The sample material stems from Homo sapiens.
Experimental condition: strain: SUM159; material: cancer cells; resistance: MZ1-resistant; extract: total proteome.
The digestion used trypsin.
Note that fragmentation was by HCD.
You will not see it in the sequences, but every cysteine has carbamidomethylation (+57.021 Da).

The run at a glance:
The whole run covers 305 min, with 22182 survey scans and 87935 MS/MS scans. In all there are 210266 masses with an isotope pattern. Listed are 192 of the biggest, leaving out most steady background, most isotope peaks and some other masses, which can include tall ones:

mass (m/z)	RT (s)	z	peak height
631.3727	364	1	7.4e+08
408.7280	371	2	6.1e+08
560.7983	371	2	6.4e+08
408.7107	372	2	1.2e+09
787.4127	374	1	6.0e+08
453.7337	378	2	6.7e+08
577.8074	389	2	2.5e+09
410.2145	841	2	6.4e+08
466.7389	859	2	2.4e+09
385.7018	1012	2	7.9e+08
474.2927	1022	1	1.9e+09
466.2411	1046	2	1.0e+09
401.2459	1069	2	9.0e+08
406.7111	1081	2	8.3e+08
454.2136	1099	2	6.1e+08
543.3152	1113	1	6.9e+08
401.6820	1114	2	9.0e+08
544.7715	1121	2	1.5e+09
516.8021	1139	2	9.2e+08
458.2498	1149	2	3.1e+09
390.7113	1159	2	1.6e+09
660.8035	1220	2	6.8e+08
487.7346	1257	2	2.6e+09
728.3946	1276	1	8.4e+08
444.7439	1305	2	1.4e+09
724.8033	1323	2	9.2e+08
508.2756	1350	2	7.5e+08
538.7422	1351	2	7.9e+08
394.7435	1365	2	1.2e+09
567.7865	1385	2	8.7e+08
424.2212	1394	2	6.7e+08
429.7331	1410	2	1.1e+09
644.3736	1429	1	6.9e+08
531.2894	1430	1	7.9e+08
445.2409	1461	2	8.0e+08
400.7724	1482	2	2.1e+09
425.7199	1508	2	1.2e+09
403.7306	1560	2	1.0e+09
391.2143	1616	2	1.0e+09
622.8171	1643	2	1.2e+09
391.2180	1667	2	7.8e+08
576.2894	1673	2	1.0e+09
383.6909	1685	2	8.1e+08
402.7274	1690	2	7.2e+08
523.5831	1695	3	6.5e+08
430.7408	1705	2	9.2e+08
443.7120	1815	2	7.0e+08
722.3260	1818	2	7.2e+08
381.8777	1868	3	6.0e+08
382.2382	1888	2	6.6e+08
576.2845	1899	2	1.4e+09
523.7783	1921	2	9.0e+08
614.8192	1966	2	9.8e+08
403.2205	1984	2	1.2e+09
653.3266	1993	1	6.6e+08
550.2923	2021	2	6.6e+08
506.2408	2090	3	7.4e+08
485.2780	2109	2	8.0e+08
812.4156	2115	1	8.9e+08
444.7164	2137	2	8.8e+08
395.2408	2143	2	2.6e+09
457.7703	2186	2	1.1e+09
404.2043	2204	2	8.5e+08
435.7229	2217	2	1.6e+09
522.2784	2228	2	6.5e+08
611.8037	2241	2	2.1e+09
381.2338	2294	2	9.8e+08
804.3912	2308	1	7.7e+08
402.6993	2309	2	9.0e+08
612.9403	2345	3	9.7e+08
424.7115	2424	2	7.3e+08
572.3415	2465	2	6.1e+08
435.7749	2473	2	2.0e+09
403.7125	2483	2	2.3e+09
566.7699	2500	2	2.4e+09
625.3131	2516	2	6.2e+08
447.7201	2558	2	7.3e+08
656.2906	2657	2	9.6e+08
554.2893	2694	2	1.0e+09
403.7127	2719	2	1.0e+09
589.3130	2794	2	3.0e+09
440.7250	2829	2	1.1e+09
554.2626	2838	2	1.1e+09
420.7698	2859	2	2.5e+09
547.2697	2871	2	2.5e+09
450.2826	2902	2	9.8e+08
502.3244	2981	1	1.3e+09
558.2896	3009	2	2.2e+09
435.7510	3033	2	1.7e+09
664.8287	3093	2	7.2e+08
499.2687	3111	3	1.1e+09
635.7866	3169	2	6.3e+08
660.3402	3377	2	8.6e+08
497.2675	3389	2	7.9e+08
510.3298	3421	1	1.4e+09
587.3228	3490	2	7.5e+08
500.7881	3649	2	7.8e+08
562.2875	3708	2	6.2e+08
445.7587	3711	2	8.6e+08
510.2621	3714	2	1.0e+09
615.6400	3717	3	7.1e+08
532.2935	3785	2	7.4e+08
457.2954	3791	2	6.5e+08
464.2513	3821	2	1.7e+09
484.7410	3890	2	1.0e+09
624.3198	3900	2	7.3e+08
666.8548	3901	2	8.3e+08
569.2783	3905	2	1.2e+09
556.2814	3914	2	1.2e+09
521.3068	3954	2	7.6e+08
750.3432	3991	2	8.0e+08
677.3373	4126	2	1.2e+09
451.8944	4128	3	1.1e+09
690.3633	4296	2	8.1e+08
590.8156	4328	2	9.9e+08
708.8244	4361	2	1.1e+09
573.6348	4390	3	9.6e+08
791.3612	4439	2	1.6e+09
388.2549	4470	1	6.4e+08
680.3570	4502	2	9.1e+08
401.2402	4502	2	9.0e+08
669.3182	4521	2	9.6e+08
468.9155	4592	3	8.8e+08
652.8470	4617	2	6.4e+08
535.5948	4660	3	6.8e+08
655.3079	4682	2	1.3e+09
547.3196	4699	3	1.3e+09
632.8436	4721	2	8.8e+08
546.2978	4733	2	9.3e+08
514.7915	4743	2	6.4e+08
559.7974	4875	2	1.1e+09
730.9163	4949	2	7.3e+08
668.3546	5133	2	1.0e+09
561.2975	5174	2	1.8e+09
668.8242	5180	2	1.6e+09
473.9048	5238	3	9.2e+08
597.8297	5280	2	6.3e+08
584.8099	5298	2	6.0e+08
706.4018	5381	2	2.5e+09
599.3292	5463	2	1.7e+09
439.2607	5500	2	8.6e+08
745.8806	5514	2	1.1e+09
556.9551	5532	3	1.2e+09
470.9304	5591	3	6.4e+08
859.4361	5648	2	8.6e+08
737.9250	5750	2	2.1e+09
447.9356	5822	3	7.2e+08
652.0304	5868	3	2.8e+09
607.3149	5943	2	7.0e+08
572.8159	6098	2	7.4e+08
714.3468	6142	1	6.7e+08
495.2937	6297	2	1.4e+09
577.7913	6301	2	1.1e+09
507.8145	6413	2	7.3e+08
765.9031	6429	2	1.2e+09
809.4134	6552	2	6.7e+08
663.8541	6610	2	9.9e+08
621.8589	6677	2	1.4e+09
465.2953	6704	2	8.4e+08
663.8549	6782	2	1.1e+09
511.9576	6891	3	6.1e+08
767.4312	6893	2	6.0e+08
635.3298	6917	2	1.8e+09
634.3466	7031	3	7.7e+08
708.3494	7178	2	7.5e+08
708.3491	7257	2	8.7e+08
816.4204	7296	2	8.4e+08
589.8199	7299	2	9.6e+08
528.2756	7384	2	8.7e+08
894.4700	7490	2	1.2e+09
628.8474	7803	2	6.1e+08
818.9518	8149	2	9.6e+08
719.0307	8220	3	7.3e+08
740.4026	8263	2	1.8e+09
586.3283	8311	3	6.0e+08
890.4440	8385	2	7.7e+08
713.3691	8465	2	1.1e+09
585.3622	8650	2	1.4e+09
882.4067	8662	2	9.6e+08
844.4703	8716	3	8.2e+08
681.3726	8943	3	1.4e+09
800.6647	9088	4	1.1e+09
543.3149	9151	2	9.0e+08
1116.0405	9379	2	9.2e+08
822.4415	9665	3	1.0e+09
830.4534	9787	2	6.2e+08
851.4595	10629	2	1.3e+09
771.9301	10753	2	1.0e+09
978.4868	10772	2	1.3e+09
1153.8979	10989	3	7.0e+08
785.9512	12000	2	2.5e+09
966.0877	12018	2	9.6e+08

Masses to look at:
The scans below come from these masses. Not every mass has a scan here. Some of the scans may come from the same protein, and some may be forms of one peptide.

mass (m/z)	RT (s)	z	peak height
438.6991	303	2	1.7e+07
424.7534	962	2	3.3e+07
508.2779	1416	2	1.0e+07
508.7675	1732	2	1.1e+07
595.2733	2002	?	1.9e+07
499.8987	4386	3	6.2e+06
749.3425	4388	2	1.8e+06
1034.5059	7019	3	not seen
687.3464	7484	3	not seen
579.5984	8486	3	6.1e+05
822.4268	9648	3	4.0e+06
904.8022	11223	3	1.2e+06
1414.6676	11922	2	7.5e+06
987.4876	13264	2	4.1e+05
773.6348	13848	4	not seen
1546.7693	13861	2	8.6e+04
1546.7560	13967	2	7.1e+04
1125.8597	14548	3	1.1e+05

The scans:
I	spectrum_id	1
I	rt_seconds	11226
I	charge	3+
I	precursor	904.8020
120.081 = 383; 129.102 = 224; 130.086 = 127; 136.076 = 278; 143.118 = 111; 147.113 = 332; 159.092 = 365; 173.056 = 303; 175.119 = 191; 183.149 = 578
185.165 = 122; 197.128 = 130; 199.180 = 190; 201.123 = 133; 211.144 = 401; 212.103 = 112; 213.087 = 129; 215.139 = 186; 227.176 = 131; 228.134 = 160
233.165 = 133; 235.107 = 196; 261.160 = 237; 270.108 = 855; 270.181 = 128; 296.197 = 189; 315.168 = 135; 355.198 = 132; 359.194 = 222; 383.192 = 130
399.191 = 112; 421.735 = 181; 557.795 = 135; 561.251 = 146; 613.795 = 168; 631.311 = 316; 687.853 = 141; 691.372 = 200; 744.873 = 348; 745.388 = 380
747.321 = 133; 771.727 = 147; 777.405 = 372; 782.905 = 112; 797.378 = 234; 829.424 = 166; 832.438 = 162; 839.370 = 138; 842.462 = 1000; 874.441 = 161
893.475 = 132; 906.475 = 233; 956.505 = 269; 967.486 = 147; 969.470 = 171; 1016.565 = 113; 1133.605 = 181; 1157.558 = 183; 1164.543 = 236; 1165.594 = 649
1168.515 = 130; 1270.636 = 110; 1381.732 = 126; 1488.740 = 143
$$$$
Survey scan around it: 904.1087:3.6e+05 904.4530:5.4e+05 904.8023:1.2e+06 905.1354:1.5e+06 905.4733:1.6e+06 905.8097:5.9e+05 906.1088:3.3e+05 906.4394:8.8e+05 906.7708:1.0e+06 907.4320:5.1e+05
Assignments: 147.113 -> y1, 842.462 -> y8, 421.735 -> y8²⁺, 956.505 -> y9, 1165.594 -> y20²⁺, 777.405 -> y20³⁺, 173.056 -> b1, 270.108 -> b2, 383.192 -> b3, 129.102 -> y1-H2O, 130.086 -> y1-NH3, 1133.605 -> y20-CH4SO²⁺, 355.198 -> a3, 561.251 -> int(IWNM[Oxidation]), 159.092 -> W immonium
Putative peptide: [Carbamyl]-EPLPPIQQHIWNM[Oxidation]LNPPAEVTTK 0.40
Source protein: X-ray repair cross-complementing protein 5 (XRCC5, P13010), if the peptide is right

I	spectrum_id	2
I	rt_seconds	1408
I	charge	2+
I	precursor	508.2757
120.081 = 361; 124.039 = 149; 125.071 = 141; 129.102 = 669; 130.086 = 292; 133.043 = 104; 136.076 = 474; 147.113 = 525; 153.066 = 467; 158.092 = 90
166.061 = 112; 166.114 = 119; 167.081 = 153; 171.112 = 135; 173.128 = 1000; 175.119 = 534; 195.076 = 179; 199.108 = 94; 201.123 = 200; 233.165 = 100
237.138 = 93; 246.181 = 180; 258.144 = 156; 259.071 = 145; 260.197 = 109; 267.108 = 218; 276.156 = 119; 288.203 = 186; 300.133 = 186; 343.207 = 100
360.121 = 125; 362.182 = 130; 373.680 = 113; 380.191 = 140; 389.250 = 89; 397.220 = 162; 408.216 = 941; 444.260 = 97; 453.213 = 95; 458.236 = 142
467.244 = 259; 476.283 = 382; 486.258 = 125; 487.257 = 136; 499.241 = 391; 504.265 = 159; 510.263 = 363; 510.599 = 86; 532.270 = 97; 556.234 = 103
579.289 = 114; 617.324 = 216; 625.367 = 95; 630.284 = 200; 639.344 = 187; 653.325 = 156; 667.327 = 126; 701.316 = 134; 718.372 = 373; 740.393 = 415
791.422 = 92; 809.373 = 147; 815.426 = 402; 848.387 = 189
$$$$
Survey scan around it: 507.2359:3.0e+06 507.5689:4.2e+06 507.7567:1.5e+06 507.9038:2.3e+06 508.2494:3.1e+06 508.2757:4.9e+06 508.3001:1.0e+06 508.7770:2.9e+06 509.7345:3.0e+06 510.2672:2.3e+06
Assignments: 147.113 -> y1, 260.197 -> y2, 617.324 -> y5, 718.372 -> y6, 815.426 -> y7, 408.216 -> y7²⁺, 201.123 -> b2, 129.102 -> y1-H2O, 130.086 -> y1-NH3, 173.128 -> a2, 556.234 -> int(PTDNQ)
Putative peptide: SIPTDNQIK 0.98
Source protein: NAD(P)H dehydrogenase [quinone] 1 (NQO1, P15559)
Probable second peptide in the scan: HELQANCYEEVK/3 at m/z 507.23, with 246.181 -> y2, 267.108 -> b2, 380.191 -> b3, 504.265 -> y4, 579.289 -> b5, 667.327 -> y5

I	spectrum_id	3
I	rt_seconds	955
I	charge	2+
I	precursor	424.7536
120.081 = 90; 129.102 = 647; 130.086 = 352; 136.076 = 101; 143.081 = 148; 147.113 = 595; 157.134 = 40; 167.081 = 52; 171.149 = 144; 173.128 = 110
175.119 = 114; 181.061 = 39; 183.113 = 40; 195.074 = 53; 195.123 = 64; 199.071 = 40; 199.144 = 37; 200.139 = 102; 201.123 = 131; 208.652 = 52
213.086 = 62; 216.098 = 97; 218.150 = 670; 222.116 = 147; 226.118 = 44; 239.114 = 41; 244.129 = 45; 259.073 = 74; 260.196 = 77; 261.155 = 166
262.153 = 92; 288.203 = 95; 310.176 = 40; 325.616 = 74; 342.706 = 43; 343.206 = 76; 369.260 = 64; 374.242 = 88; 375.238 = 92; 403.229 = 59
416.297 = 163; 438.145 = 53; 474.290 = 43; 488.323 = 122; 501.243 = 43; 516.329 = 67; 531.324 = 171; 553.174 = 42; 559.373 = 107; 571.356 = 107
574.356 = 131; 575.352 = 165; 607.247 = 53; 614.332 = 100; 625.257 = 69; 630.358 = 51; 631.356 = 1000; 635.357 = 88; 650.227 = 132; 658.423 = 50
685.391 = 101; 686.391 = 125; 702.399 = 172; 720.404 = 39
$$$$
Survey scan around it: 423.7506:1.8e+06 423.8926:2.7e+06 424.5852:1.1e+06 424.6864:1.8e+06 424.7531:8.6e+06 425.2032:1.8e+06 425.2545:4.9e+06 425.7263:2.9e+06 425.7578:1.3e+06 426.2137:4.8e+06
Assignments: 147.113 -> y1, 218.150 -> y2, 369.260 -> b3, 516.329 -> b4, 631.356 -> b5, 702.399 -> b6, 129.102 -> y1-H2O, 130.086 -> y1-NH3, 200.139 -> y2-H2O, 201.123 -> y2-NH3, 614.332 -> b5-NH3, 120.081 -> F immonium
Putative peptide: RIVFDAK 0.98
Source protein: Protein disulfide-isomerase TMX3 (TMX3, Q96JJ7)

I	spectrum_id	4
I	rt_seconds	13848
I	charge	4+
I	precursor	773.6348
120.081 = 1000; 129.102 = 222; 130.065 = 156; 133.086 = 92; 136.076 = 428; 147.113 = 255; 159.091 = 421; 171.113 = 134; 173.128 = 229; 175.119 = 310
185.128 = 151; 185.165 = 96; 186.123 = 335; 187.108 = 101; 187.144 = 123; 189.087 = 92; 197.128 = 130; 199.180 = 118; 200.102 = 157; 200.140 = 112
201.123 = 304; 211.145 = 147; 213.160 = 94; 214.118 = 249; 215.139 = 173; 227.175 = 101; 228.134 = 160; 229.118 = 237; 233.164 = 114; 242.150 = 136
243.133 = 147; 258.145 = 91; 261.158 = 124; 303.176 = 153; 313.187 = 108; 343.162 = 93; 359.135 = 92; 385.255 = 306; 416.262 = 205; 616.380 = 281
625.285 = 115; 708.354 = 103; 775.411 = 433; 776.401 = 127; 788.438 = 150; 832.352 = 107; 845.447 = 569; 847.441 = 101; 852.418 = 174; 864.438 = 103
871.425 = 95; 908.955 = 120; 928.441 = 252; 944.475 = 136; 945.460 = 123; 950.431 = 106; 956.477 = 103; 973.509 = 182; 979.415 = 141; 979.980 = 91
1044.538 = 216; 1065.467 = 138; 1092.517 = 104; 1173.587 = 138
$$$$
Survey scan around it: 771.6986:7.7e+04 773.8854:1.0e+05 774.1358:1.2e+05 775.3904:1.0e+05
Assignments: 175.119 -> y1, 303.176 -> y2, 416.262 -> y3, 616.380 -> y5, 788.438 -> y7, 845.447 -> y8, 973.509 -> y9, 1044.538 -> y10, 1173.587 -> y11, 214.118 -> b2, 343.162 -> b3, 832.352 -> b7, 979.415 -> b8, 1092.517 -> b9, 956.477 -> y9-NH3, 186.123 -> a2, 258.145 -> int(GTV), 120.081 -> F immonium
Putative peptide: NVEDM[Oxidation]VQFINNILDGTVEAQGGDSILQR 0.99
Source protein: Protein disulfide-isomerase TMX3 (TMX3, Q96JJ7)

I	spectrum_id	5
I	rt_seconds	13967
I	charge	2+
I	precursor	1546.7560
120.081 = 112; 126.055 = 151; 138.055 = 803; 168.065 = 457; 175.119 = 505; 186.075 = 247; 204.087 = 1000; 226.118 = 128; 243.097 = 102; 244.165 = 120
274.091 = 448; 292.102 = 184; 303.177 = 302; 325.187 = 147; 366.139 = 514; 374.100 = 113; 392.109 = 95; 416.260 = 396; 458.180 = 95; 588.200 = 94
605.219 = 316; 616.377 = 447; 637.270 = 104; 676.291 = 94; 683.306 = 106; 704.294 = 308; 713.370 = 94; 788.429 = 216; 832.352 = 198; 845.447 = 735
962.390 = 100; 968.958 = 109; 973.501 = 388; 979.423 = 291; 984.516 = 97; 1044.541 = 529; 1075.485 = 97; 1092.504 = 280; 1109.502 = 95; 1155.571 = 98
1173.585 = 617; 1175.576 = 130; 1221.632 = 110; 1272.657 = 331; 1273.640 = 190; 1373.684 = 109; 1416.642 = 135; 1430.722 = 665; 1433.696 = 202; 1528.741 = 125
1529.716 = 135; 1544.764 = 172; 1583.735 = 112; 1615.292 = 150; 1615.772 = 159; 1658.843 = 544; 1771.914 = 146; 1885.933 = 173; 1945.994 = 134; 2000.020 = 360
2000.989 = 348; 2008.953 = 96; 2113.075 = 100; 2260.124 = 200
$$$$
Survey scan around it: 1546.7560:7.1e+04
Assignments: 175.119 -> y1, 303.177 -> y2, 416.260 -> y3, 616.377 -> y5, 788.429 -> y7, 845.447 -> y8, 973.501 -> y9, 1044.541 -> y10, 1173.585 -> y11, 1272.657 -> y12, 1373.684 -> y13, 1430.722 -> y14, 1658.843 -> y16, 1771.914 -> y17, 1885.933 -> y18, 2000.020 -> y19, 2113.075 -> y20, 2260.124 -> y21, 458.180 -> b4, 605.219 -> b5, 704.294 -> b6, 832.352 -> b7, 979.423 -> b8, 1092.504 -> b9, 1433.696 -> b12, 1155.571 -> y11-H2O, 588.200 -> b5-NH3, 962.390 -> b8-NH3, 1075.485 -> b9-NH3, 1416.642 -> b12-NH3, 1528.741 -> b13-H2O, 1529.716 -> b13-NH3, 374.100 -> int(EDM[Oxidation]-H2O), 392.109 -> int(EDM[Oxidation]), 120.081 -> F immonium
Putative peptide: NVEDM[Oxidation]VQFINNILDGTVEAQGGDSILQR isolated at M+1 0.98
Source protein: Protein disulfide-isomerase TMX3 (TMX3, Q96JJ7)

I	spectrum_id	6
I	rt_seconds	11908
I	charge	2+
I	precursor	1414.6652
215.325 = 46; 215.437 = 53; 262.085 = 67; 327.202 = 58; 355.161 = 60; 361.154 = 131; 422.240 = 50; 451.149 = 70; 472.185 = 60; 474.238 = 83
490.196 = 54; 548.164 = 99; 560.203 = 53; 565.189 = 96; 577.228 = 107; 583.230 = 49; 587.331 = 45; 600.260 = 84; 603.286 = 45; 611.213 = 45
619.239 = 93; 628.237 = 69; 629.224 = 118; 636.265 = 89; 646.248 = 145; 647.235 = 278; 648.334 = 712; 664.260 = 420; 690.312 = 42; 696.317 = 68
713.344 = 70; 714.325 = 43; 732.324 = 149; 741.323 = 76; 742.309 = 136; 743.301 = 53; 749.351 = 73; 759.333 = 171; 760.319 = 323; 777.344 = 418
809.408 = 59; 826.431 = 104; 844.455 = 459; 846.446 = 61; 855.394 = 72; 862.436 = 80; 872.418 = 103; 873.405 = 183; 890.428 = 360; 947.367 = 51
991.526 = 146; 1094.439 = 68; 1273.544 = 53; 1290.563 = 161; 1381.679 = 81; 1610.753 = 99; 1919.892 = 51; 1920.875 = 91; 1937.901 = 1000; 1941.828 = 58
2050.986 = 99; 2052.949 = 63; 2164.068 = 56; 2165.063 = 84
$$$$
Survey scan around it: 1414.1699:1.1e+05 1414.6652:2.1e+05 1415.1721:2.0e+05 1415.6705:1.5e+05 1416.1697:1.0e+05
Assignments: nothing assigned
Putative peptide: no confident match

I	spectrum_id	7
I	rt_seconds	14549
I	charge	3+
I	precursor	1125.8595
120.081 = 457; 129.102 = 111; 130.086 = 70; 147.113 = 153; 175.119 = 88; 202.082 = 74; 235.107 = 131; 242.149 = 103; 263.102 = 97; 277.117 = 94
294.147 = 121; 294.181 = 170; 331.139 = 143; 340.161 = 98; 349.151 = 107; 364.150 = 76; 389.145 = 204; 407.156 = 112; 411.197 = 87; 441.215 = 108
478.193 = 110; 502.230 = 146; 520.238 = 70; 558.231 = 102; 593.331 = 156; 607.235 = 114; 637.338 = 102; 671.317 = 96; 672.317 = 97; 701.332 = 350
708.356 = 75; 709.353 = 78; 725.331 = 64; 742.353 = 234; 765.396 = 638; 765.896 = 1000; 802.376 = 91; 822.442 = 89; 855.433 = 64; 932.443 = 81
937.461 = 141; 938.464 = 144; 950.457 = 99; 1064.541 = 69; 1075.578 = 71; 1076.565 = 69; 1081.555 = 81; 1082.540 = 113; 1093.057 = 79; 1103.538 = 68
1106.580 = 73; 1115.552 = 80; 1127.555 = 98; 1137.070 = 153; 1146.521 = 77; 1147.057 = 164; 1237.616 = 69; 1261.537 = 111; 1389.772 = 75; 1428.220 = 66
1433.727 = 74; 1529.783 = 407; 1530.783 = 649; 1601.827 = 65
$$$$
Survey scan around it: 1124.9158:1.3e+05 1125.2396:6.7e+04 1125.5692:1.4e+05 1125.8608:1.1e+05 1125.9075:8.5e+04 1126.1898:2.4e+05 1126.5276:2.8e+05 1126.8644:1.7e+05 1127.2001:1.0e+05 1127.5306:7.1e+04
Assignments: 147.113 -> y1, 294.147 -> y2, 441.215 -> y3, 701.332 -> y5, 802.376 -> y6, 1146.521 -> y9, 1261.537 -> y10, 202.082 -> b2, 349.151 -> b3, 478.193 -> b4, 607.235 -> b5, 129.102 -> y1-H2O, 130.086 -> y1-NH3, 637.338 -> y5-CH4SO, 331.139 -> b3-H2O, 364.150 -> int(SFE), 120.081 -> F immonium
Putative peptide: [Carbamyl]-ASFEEASNQLINHIEQFLDTNETPYFM[Oxidation]K 0.35
Source protein: X-ray repair cross-complementing protein 5 (XRCC5, P13010), if the peptide is right

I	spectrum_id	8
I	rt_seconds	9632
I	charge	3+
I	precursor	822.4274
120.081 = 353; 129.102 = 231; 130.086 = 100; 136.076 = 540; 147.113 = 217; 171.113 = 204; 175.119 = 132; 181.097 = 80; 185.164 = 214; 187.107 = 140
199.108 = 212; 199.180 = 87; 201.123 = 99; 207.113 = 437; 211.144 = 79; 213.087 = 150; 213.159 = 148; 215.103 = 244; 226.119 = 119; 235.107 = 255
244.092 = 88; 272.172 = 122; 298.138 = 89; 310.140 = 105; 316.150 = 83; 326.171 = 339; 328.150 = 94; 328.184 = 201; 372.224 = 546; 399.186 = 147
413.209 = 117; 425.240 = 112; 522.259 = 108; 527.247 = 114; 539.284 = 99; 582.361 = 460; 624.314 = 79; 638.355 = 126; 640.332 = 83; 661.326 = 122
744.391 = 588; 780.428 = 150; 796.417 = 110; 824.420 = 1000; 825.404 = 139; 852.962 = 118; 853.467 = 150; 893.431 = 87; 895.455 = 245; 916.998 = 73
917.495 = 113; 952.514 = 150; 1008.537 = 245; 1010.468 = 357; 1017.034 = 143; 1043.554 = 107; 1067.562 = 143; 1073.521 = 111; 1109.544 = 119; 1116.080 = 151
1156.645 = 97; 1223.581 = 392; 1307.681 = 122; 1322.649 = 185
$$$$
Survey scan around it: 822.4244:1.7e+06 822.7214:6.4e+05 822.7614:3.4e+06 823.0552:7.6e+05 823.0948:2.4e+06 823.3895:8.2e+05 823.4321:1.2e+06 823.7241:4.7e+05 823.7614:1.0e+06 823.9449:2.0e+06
Assignments: 147.113 -> y1, 780.428 -> y7, 895.455 -> y8, 1008.537 -> y9, 1307.681 -> y12, 796.417 -> y15²⁺, 852.962 -> y16²⁺, 916.998 -> y17²⁺, 952.514 -> y18²⁺, 1017.034 -> y19²⁺, 1067.562 -> y20²⁺, 1116.080 -> y21²⁺, 744.391 -> y21³⁺, 235.107 -> b2, 129.102 -> y1-H2O, 130.086 -> y1-NH3, 207.113 -> a2, 298.138 -> int(IDS-H2O), 310.140 -> int(PTE-H2O), 316.150 -> int(IDS), 328.150 -> int(PTE), 399.186 -> int(APTE), 527.247 -> int(PTEAQ), 640.332 -> int(PTEAQL), 136.076 -> Y immonium, 853.467 -> y16²⁺ isotope, 917.495 -> y17²⁺ isotope
Putative peptide: YAPTEAQLNAVDALIDSM[Oxidation]SLAKK 0.99
Source protein: X-ray repair cross-complementing protein 5 (XRCC5, P13010)

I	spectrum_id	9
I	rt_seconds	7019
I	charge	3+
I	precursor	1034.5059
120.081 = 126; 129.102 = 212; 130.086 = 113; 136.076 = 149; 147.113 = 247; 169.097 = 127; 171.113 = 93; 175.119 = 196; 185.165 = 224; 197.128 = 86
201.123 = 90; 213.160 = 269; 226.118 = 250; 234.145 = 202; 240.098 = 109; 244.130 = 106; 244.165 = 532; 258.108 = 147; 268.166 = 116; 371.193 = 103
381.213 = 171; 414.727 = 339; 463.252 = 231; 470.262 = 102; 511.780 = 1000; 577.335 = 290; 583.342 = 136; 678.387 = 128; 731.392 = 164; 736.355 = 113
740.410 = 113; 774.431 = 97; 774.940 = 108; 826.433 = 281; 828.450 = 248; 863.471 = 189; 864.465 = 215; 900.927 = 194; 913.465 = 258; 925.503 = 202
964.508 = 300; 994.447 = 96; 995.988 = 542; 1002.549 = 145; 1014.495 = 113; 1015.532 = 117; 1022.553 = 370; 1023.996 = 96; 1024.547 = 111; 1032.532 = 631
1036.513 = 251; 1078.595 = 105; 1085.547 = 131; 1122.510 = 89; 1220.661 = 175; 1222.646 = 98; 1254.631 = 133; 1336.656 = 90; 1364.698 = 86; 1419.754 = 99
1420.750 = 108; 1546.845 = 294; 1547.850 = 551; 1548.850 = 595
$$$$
Assignments: 175.119 -> y1, 731.392 -> y6, 828.450 -> y7, 414.727 -> y7²⁺, 925.503 -> y8, 463.252 -> y8²⁺, 1022.553 -> y9, 511.780 -> y9²⁺, 1220.661 -> y11, 1364.698 -> y13, 1254.631 -> y23²⁺, 244.130 -> b3, 226.118 -> b3-H2O, 470.262 -> int(QDLL), 136.076 -> Y immonium
Putative peptide: GSVADYGNLM[Oxidation]ENQDLLGSPTPPPPPPHQR isolated at M+1 0.80
Source protein: Dedicator of cytokinesis protein 1 (DOCK1, Q14185), if the peptide is right

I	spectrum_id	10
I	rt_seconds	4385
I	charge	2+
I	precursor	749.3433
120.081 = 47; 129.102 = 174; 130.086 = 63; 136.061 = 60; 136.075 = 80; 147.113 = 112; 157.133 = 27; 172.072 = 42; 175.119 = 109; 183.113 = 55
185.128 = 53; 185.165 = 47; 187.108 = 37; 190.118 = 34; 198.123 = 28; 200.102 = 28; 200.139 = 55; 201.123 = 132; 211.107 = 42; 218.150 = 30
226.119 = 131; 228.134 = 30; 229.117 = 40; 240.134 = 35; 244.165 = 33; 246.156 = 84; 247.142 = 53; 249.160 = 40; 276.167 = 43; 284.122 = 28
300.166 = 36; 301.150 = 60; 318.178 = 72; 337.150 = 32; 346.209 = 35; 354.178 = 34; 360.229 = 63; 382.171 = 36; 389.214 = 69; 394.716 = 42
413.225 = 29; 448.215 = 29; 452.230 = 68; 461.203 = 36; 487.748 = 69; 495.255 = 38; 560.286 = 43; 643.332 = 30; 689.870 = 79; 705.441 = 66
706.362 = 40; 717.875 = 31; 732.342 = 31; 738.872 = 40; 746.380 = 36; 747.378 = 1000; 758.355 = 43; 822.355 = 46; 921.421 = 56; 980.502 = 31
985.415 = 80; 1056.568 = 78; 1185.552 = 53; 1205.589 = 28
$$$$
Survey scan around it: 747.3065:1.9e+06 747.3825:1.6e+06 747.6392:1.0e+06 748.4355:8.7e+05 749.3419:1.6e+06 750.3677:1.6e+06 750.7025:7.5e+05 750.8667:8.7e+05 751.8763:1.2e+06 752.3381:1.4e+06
Assignments: 175.119 -> y1, 276.167 -> y2, 413.225 -> y3, 560.286 -> y4, 822.355 -> y6, 985.415 -> y7, 229.117 -> b2, 643.332 -> y5-CH4SO, 758.355 -> y6-CH4SO, 921.421 -> y7-CH4SO, 211.107 -> b2-H2O, 382.171 -> b4-H2O, 495.255 -> b5-H2O, 201.123 -> a2, 120.081 -> F immonium, 136.075 -> Y immonium
Putative peptide: EVGNLYDM[Oxidation]FHTR 0.99
Source protein: Deoxynucleoside triphosphate triphosphohydrolase SAMHD1 (SAMHD1, Q9Y3Z3)

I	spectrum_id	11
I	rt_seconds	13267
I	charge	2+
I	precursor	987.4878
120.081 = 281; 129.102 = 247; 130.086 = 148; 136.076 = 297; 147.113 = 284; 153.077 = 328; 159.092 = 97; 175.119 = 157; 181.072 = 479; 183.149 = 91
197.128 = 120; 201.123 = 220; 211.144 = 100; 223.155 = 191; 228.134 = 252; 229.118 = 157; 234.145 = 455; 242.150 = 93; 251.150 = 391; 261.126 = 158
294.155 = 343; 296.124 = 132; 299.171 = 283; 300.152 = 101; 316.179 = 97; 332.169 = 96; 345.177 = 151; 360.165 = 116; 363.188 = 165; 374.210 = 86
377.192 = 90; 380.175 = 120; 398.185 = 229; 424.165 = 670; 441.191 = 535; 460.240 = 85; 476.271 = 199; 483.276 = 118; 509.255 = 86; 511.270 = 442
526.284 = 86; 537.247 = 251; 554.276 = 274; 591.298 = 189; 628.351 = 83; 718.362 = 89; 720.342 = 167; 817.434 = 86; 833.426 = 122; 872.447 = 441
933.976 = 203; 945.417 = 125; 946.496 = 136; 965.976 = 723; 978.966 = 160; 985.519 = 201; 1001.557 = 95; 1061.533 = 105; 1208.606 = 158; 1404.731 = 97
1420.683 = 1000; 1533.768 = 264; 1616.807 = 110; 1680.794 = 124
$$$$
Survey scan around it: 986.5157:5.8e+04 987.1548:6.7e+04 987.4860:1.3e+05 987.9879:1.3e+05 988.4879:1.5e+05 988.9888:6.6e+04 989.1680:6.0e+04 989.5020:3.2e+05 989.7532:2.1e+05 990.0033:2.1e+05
Assignments: 147.113 -> y1, 234.145 -> y2, 363.188 -> y3, 476.271 -> y4, 591.298 -> y5, 720.342 -> y6, 833.426 -> y7, 1061.533 -> y9, 1208.606 -> y10, 1420.683 -> y12, 1533.768 -> y13, 1680.794 -> y14, 181.072 -> b1, 294.155 -> b2, 441.191 -> b3, 554.276 -> b4, 129.102 -> y1-H2O, 130.086 -> y1-NH3, 345.177 -> y3-H2O, 1616.807 -> y14-CH4SO, 377.192 -> b3-CH4SO, 153.077 -> a1, 978.966 -> precursor-NH3²⁺, 183.149 -> int(LP-CO), 201.123 -> int(DL-CO), 211.144 -> int(LP), 229.118 -> int(DL), 261.126 -> int(LM[Oxidation]), 374.210 -> int(LM[Oxidation]L), 120.081 -> F immonium
Putative peptide: [Carbamyl]-HLM[Oxidation]LPDFDLLEDIESK 0.90
Source protein: X-ray repair cross-complementing protein 5 (XRCC5, P13010)

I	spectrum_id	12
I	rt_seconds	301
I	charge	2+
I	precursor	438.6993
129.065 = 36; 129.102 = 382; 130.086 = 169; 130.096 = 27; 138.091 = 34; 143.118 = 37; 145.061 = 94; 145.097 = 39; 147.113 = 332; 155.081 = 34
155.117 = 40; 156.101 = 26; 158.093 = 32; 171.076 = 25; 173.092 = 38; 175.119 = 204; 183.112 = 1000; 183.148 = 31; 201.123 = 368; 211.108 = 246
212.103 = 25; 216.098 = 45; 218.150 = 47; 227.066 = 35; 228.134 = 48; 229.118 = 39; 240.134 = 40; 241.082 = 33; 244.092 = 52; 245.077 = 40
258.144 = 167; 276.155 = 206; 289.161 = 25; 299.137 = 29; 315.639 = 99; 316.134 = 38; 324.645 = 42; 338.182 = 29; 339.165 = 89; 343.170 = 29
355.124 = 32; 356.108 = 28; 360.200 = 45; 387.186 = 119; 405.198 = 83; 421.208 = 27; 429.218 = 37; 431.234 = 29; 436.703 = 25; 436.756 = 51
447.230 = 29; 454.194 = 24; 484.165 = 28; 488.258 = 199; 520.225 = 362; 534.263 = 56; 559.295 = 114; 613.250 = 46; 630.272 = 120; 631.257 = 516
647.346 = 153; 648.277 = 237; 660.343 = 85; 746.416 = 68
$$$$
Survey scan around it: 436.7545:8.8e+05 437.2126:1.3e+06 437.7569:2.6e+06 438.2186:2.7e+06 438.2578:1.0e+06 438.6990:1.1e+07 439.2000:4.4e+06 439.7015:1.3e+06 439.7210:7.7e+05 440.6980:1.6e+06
Assignments: 147.113 -> y1, 276.155 -> y2, 405.198 -> y3, 520.225 -> y4, 648.277 -> y5, 324.645 -> y5²⁺, 229.118 -> b2, 129.102 -> y1-H2O, 130.086 -> y1-NH3, 258.144 -> y2-H2O, 387.186 -> y3-H2O, 630.272 -> y5-H2O, 631.257 -> y5-NH3, 315.639 -> y5-H2O²⁺, 316.134 -> y5-NH3²⁺, 211.108 -> b2-H2O, 339.165 -> b3-H2O, 454.194 -> b4-H2O, 201.123 -> a2, 216.098 -> int(QD-CO), 227.066 -> int(DE-H2O), 228.134 -> int(VQ), 244.092 -> int(QD), 245.077 -> int(DE)
Putative peptide: EVQDEEK 0.99
Source protein: NAD(P)H dehydrogenase [quinone] 1 (NQO1, P15559)

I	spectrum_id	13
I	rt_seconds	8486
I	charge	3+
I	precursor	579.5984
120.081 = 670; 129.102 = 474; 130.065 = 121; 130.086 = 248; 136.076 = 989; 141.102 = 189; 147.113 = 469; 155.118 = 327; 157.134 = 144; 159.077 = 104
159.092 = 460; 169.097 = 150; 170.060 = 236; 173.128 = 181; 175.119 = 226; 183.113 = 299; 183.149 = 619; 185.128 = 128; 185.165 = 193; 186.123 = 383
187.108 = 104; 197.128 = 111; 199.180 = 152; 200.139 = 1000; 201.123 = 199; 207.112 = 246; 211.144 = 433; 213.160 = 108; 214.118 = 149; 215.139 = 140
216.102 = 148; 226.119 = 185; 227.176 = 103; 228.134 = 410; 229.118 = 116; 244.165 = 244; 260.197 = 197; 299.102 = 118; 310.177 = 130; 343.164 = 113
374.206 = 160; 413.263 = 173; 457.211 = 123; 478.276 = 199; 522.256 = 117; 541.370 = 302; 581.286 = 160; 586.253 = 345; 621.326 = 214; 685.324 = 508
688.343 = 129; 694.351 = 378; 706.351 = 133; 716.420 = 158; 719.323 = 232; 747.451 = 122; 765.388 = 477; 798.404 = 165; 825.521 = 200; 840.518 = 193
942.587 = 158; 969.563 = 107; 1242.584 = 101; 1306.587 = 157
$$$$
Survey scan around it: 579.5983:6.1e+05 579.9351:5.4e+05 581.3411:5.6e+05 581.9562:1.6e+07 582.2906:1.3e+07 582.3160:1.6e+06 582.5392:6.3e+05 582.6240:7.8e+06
Assignments: 175.119 -> y1, 478.276 -> y4, 694.351 -> y6, 765.388 -> y7, 120.081 -> F immonium, 136.076 -> Y immonium
Putative peptide: M[Oxidation]DATSYSSIASEFGVR 0.90
Source protein: Protein disulfide-isomerase TMX3 (TMX3, Q96JJ7)

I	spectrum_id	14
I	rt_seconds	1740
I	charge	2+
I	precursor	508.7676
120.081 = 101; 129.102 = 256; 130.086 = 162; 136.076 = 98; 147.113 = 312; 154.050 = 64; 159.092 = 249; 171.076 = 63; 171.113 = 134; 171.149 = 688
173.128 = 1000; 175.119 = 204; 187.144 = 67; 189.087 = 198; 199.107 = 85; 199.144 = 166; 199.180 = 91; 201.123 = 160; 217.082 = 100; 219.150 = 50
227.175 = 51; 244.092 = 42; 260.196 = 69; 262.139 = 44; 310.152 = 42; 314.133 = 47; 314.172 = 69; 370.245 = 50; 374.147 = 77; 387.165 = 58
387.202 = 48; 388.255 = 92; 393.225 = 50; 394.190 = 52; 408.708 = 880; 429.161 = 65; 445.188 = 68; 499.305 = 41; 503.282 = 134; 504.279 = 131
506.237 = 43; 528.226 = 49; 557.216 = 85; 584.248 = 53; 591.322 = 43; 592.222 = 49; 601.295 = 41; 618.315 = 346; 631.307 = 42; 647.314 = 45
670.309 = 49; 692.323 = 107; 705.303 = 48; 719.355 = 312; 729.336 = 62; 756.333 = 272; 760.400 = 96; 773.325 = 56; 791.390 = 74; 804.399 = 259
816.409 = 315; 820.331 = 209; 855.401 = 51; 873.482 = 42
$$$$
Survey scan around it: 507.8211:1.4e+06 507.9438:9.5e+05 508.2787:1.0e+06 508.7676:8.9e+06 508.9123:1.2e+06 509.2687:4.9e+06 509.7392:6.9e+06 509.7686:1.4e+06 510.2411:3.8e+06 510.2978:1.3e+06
Compared with scan 2, the neutral mass is about 0.98 Da heavier. Recurring here: scan 2's b2, y1 and y2. Moved by the same mass, divided by the ion's charge: that scan's y5 to 618.315, y6 to 719.355, y7 to 816.409, y7²⁺ to 408.708.
Assignments: 147.113 -> y1, 260.196 -> y2, 388.255 -> y3, 503.282 -> y4, 618.315 -> y5, 719.355 -> y6, 816.409 -> y7, 408.708 -> y7²⁺, 201.123 -> b2, 129.102 -> y1-H2O, 130.086 -> y1-NH3, 370.245 -> y3-H2O, 173.128 -> a2, 171.113 -> int(PT-CO), 189.087 -> int(TD-CO), 199.107 -> int(PT), 217.082 -> int(TD), 244.092 -> int(N[Deamidated]Q), 314.133 -> int(PTD), 429.161 -> int(PTDN[Deamidated]), 557.216 -> int(PTDN[Deamidated]Q)
Putative peptide: SIPTDN[Deamidated]QIK 0.99
Source protein: NAD(P)H dehydrogenase [quinone] 1 (NQO1, P15559)

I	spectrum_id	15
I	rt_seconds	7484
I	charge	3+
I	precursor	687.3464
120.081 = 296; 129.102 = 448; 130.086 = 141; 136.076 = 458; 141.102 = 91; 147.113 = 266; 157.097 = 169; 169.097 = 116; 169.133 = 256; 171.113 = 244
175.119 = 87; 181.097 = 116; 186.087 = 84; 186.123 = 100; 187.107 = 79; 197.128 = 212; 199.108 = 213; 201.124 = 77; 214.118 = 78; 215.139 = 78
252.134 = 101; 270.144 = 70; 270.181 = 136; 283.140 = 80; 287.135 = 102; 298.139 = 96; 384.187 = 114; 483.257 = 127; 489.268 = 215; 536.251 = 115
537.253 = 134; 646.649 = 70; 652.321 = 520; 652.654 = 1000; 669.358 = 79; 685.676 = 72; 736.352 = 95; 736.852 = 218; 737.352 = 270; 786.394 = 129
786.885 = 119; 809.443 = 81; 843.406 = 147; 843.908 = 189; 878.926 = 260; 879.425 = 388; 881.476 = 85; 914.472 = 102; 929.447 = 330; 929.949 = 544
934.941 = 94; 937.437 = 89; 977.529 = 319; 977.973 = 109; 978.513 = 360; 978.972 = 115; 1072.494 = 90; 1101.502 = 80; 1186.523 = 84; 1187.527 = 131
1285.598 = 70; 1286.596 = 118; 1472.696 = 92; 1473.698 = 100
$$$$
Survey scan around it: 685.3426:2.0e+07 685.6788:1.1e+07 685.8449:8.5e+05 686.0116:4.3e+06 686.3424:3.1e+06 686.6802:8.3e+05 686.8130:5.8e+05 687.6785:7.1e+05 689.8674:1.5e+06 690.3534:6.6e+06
Assignments: nothing assigned
Putative peptide: none found

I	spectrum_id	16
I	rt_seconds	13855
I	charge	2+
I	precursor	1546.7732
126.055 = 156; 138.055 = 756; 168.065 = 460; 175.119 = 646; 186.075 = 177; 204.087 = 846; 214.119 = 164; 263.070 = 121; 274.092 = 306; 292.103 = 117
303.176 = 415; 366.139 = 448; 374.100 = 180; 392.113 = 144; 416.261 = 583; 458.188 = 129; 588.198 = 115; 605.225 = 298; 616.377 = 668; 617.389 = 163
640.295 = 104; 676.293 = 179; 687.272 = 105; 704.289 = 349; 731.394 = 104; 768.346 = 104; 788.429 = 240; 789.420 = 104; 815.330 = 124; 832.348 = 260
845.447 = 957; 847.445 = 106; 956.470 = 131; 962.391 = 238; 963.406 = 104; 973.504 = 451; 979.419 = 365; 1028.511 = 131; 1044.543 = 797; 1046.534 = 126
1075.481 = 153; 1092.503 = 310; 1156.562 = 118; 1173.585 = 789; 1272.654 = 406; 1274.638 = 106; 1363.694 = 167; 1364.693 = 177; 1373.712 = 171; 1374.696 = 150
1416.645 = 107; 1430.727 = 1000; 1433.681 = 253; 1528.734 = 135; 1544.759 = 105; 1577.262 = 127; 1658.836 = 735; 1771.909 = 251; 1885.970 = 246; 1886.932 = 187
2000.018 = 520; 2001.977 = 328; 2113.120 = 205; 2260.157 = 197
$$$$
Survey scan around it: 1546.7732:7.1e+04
Assignments: 175.119 -> y1, 303.176 -> y2, 416.261 -> y3, 616.377 -> y5, 731.394 -> y6, 788.429 -> y7, 845.447 -> y8, 973.504 -> y9, 1044.543 -> y10, 1173.585 -> y11, 1272.654 -> y12, 1373.712 -> y13, 1430.727 -> y14, 1658.836 -> y16, 1771.909 -> y17, 1885.970 -> y18, 2000.018 -> y19, 2260.157 -> y21, 214.119 -> b2, 458.188 -> b4, 605.225 -> b5, 704.289 -> b6, 832.348 -> b7, 979.419 -> b8, 1092.503 -> b9, 1433.681 -> b12, 956.470 -> y9-NH3, 1156.562 -> y11-NH3, 588.198 -> b5-NH3, 640.295 -> b6-CH4SO, 687.272 -> b6-NH3, 815.330 -> b7-NH3, 962.391 -> b8-NH3, 1028.511 -> b9-CH4SO, 1075.481 -> b9-NH3, 1416.645 -> b12-NH3, 1528.734 -> b13-H2O, 676.293 -> a6, 263.070 -> int(DM[Oxidation]), 374.100 -> int(EDM[Oxidation]-H2O), 392.113 -> int(EDM[Oxidation])
Putative peptide: NVEDM[Oxidation]VQFINNILDGTVEAQGGDSILQR isolated at M+1 0.99
Source protein: Protein disulfide-isomerase TMX3 (TMX3, Q96JJ7)

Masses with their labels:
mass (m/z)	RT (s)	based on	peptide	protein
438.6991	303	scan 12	EVQDEEK	NQO1
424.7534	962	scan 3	RIVFDAK	TMX3
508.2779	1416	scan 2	SIPTDNQIK	NQO1
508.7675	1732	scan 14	SIPTDN[Deamidated]QIK	NQO1
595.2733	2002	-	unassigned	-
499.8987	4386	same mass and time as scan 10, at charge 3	EVGNLYDM[Oxidation]FHTR	SAMHD1
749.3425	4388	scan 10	EVGNLYDM[Oxidation]FHTR	SAMHD1
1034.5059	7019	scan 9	GSVADYGNLM[Oxidation]ENQDLLGSPTPPPPPPHQR isolated at M+1 (uncertain)	DOCK1, if the peptide is right
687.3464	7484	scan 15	unassigned	-
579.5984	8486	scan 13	M[Oxidation]DATSYSSIASEFGVR	TMX3
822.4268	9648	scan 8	YAPTEAQLNAVDALIDSM[Oxidation]SLAKK	XRCC5
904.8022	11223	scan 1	[Carbamyl]-EPLPPIQQHIWNM[Oxidation]LNPPAEVTTK (only a guess)	XRCC5, if the peptide is right
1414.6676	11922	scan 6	unassigned	-
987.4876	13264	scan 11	[Carbamyl]-HLM[Oxidation]LPDFDLLEDIESK	XRCC5
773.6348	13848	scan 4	NVEDM[Oxidation]VQFINNILDGTVEAQGGDSILQR	TMX3
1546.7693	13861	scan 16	NVEDM[Oxidation]VQFINNILDGTVEAQGGDSILQR isolated at M+1	TMX3
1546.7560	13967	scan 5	NVEDM[Oxidation]VQFINNILDGTVEAQGGDSILQR isolated at M+1	TMX3
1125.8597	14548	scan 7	[Carbamyl]-ASFEEASNQLINHIEQFLDTNETPYFM[Oxidation]K (only a guess)	XRCC5, if the peptide is right

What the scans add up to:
- Scans 2, 12 and 14: 2 peptides of NAD(P)H dehydrogenase [quinone] 1 (NQO1, P15559). These scans cover residues 242-248 and 263-271 of its 274 residues.
- Scans 3, 4, 5, 13 and 16: 3 peptides of Protein disulfide-isomerase TMX3 (TMX3, Q96JJ7). These scans cover residues 82-97, 328-355 and 358-364 of its 454 residues.
- Scans 8 and 11: 2 peptides of X-ray repair cross-complementing protein 5 (XRCC5, P13010). These scans cover residues 82-97 and 444-466 of its 732 residues. Scans 1 and 7 may belong here too.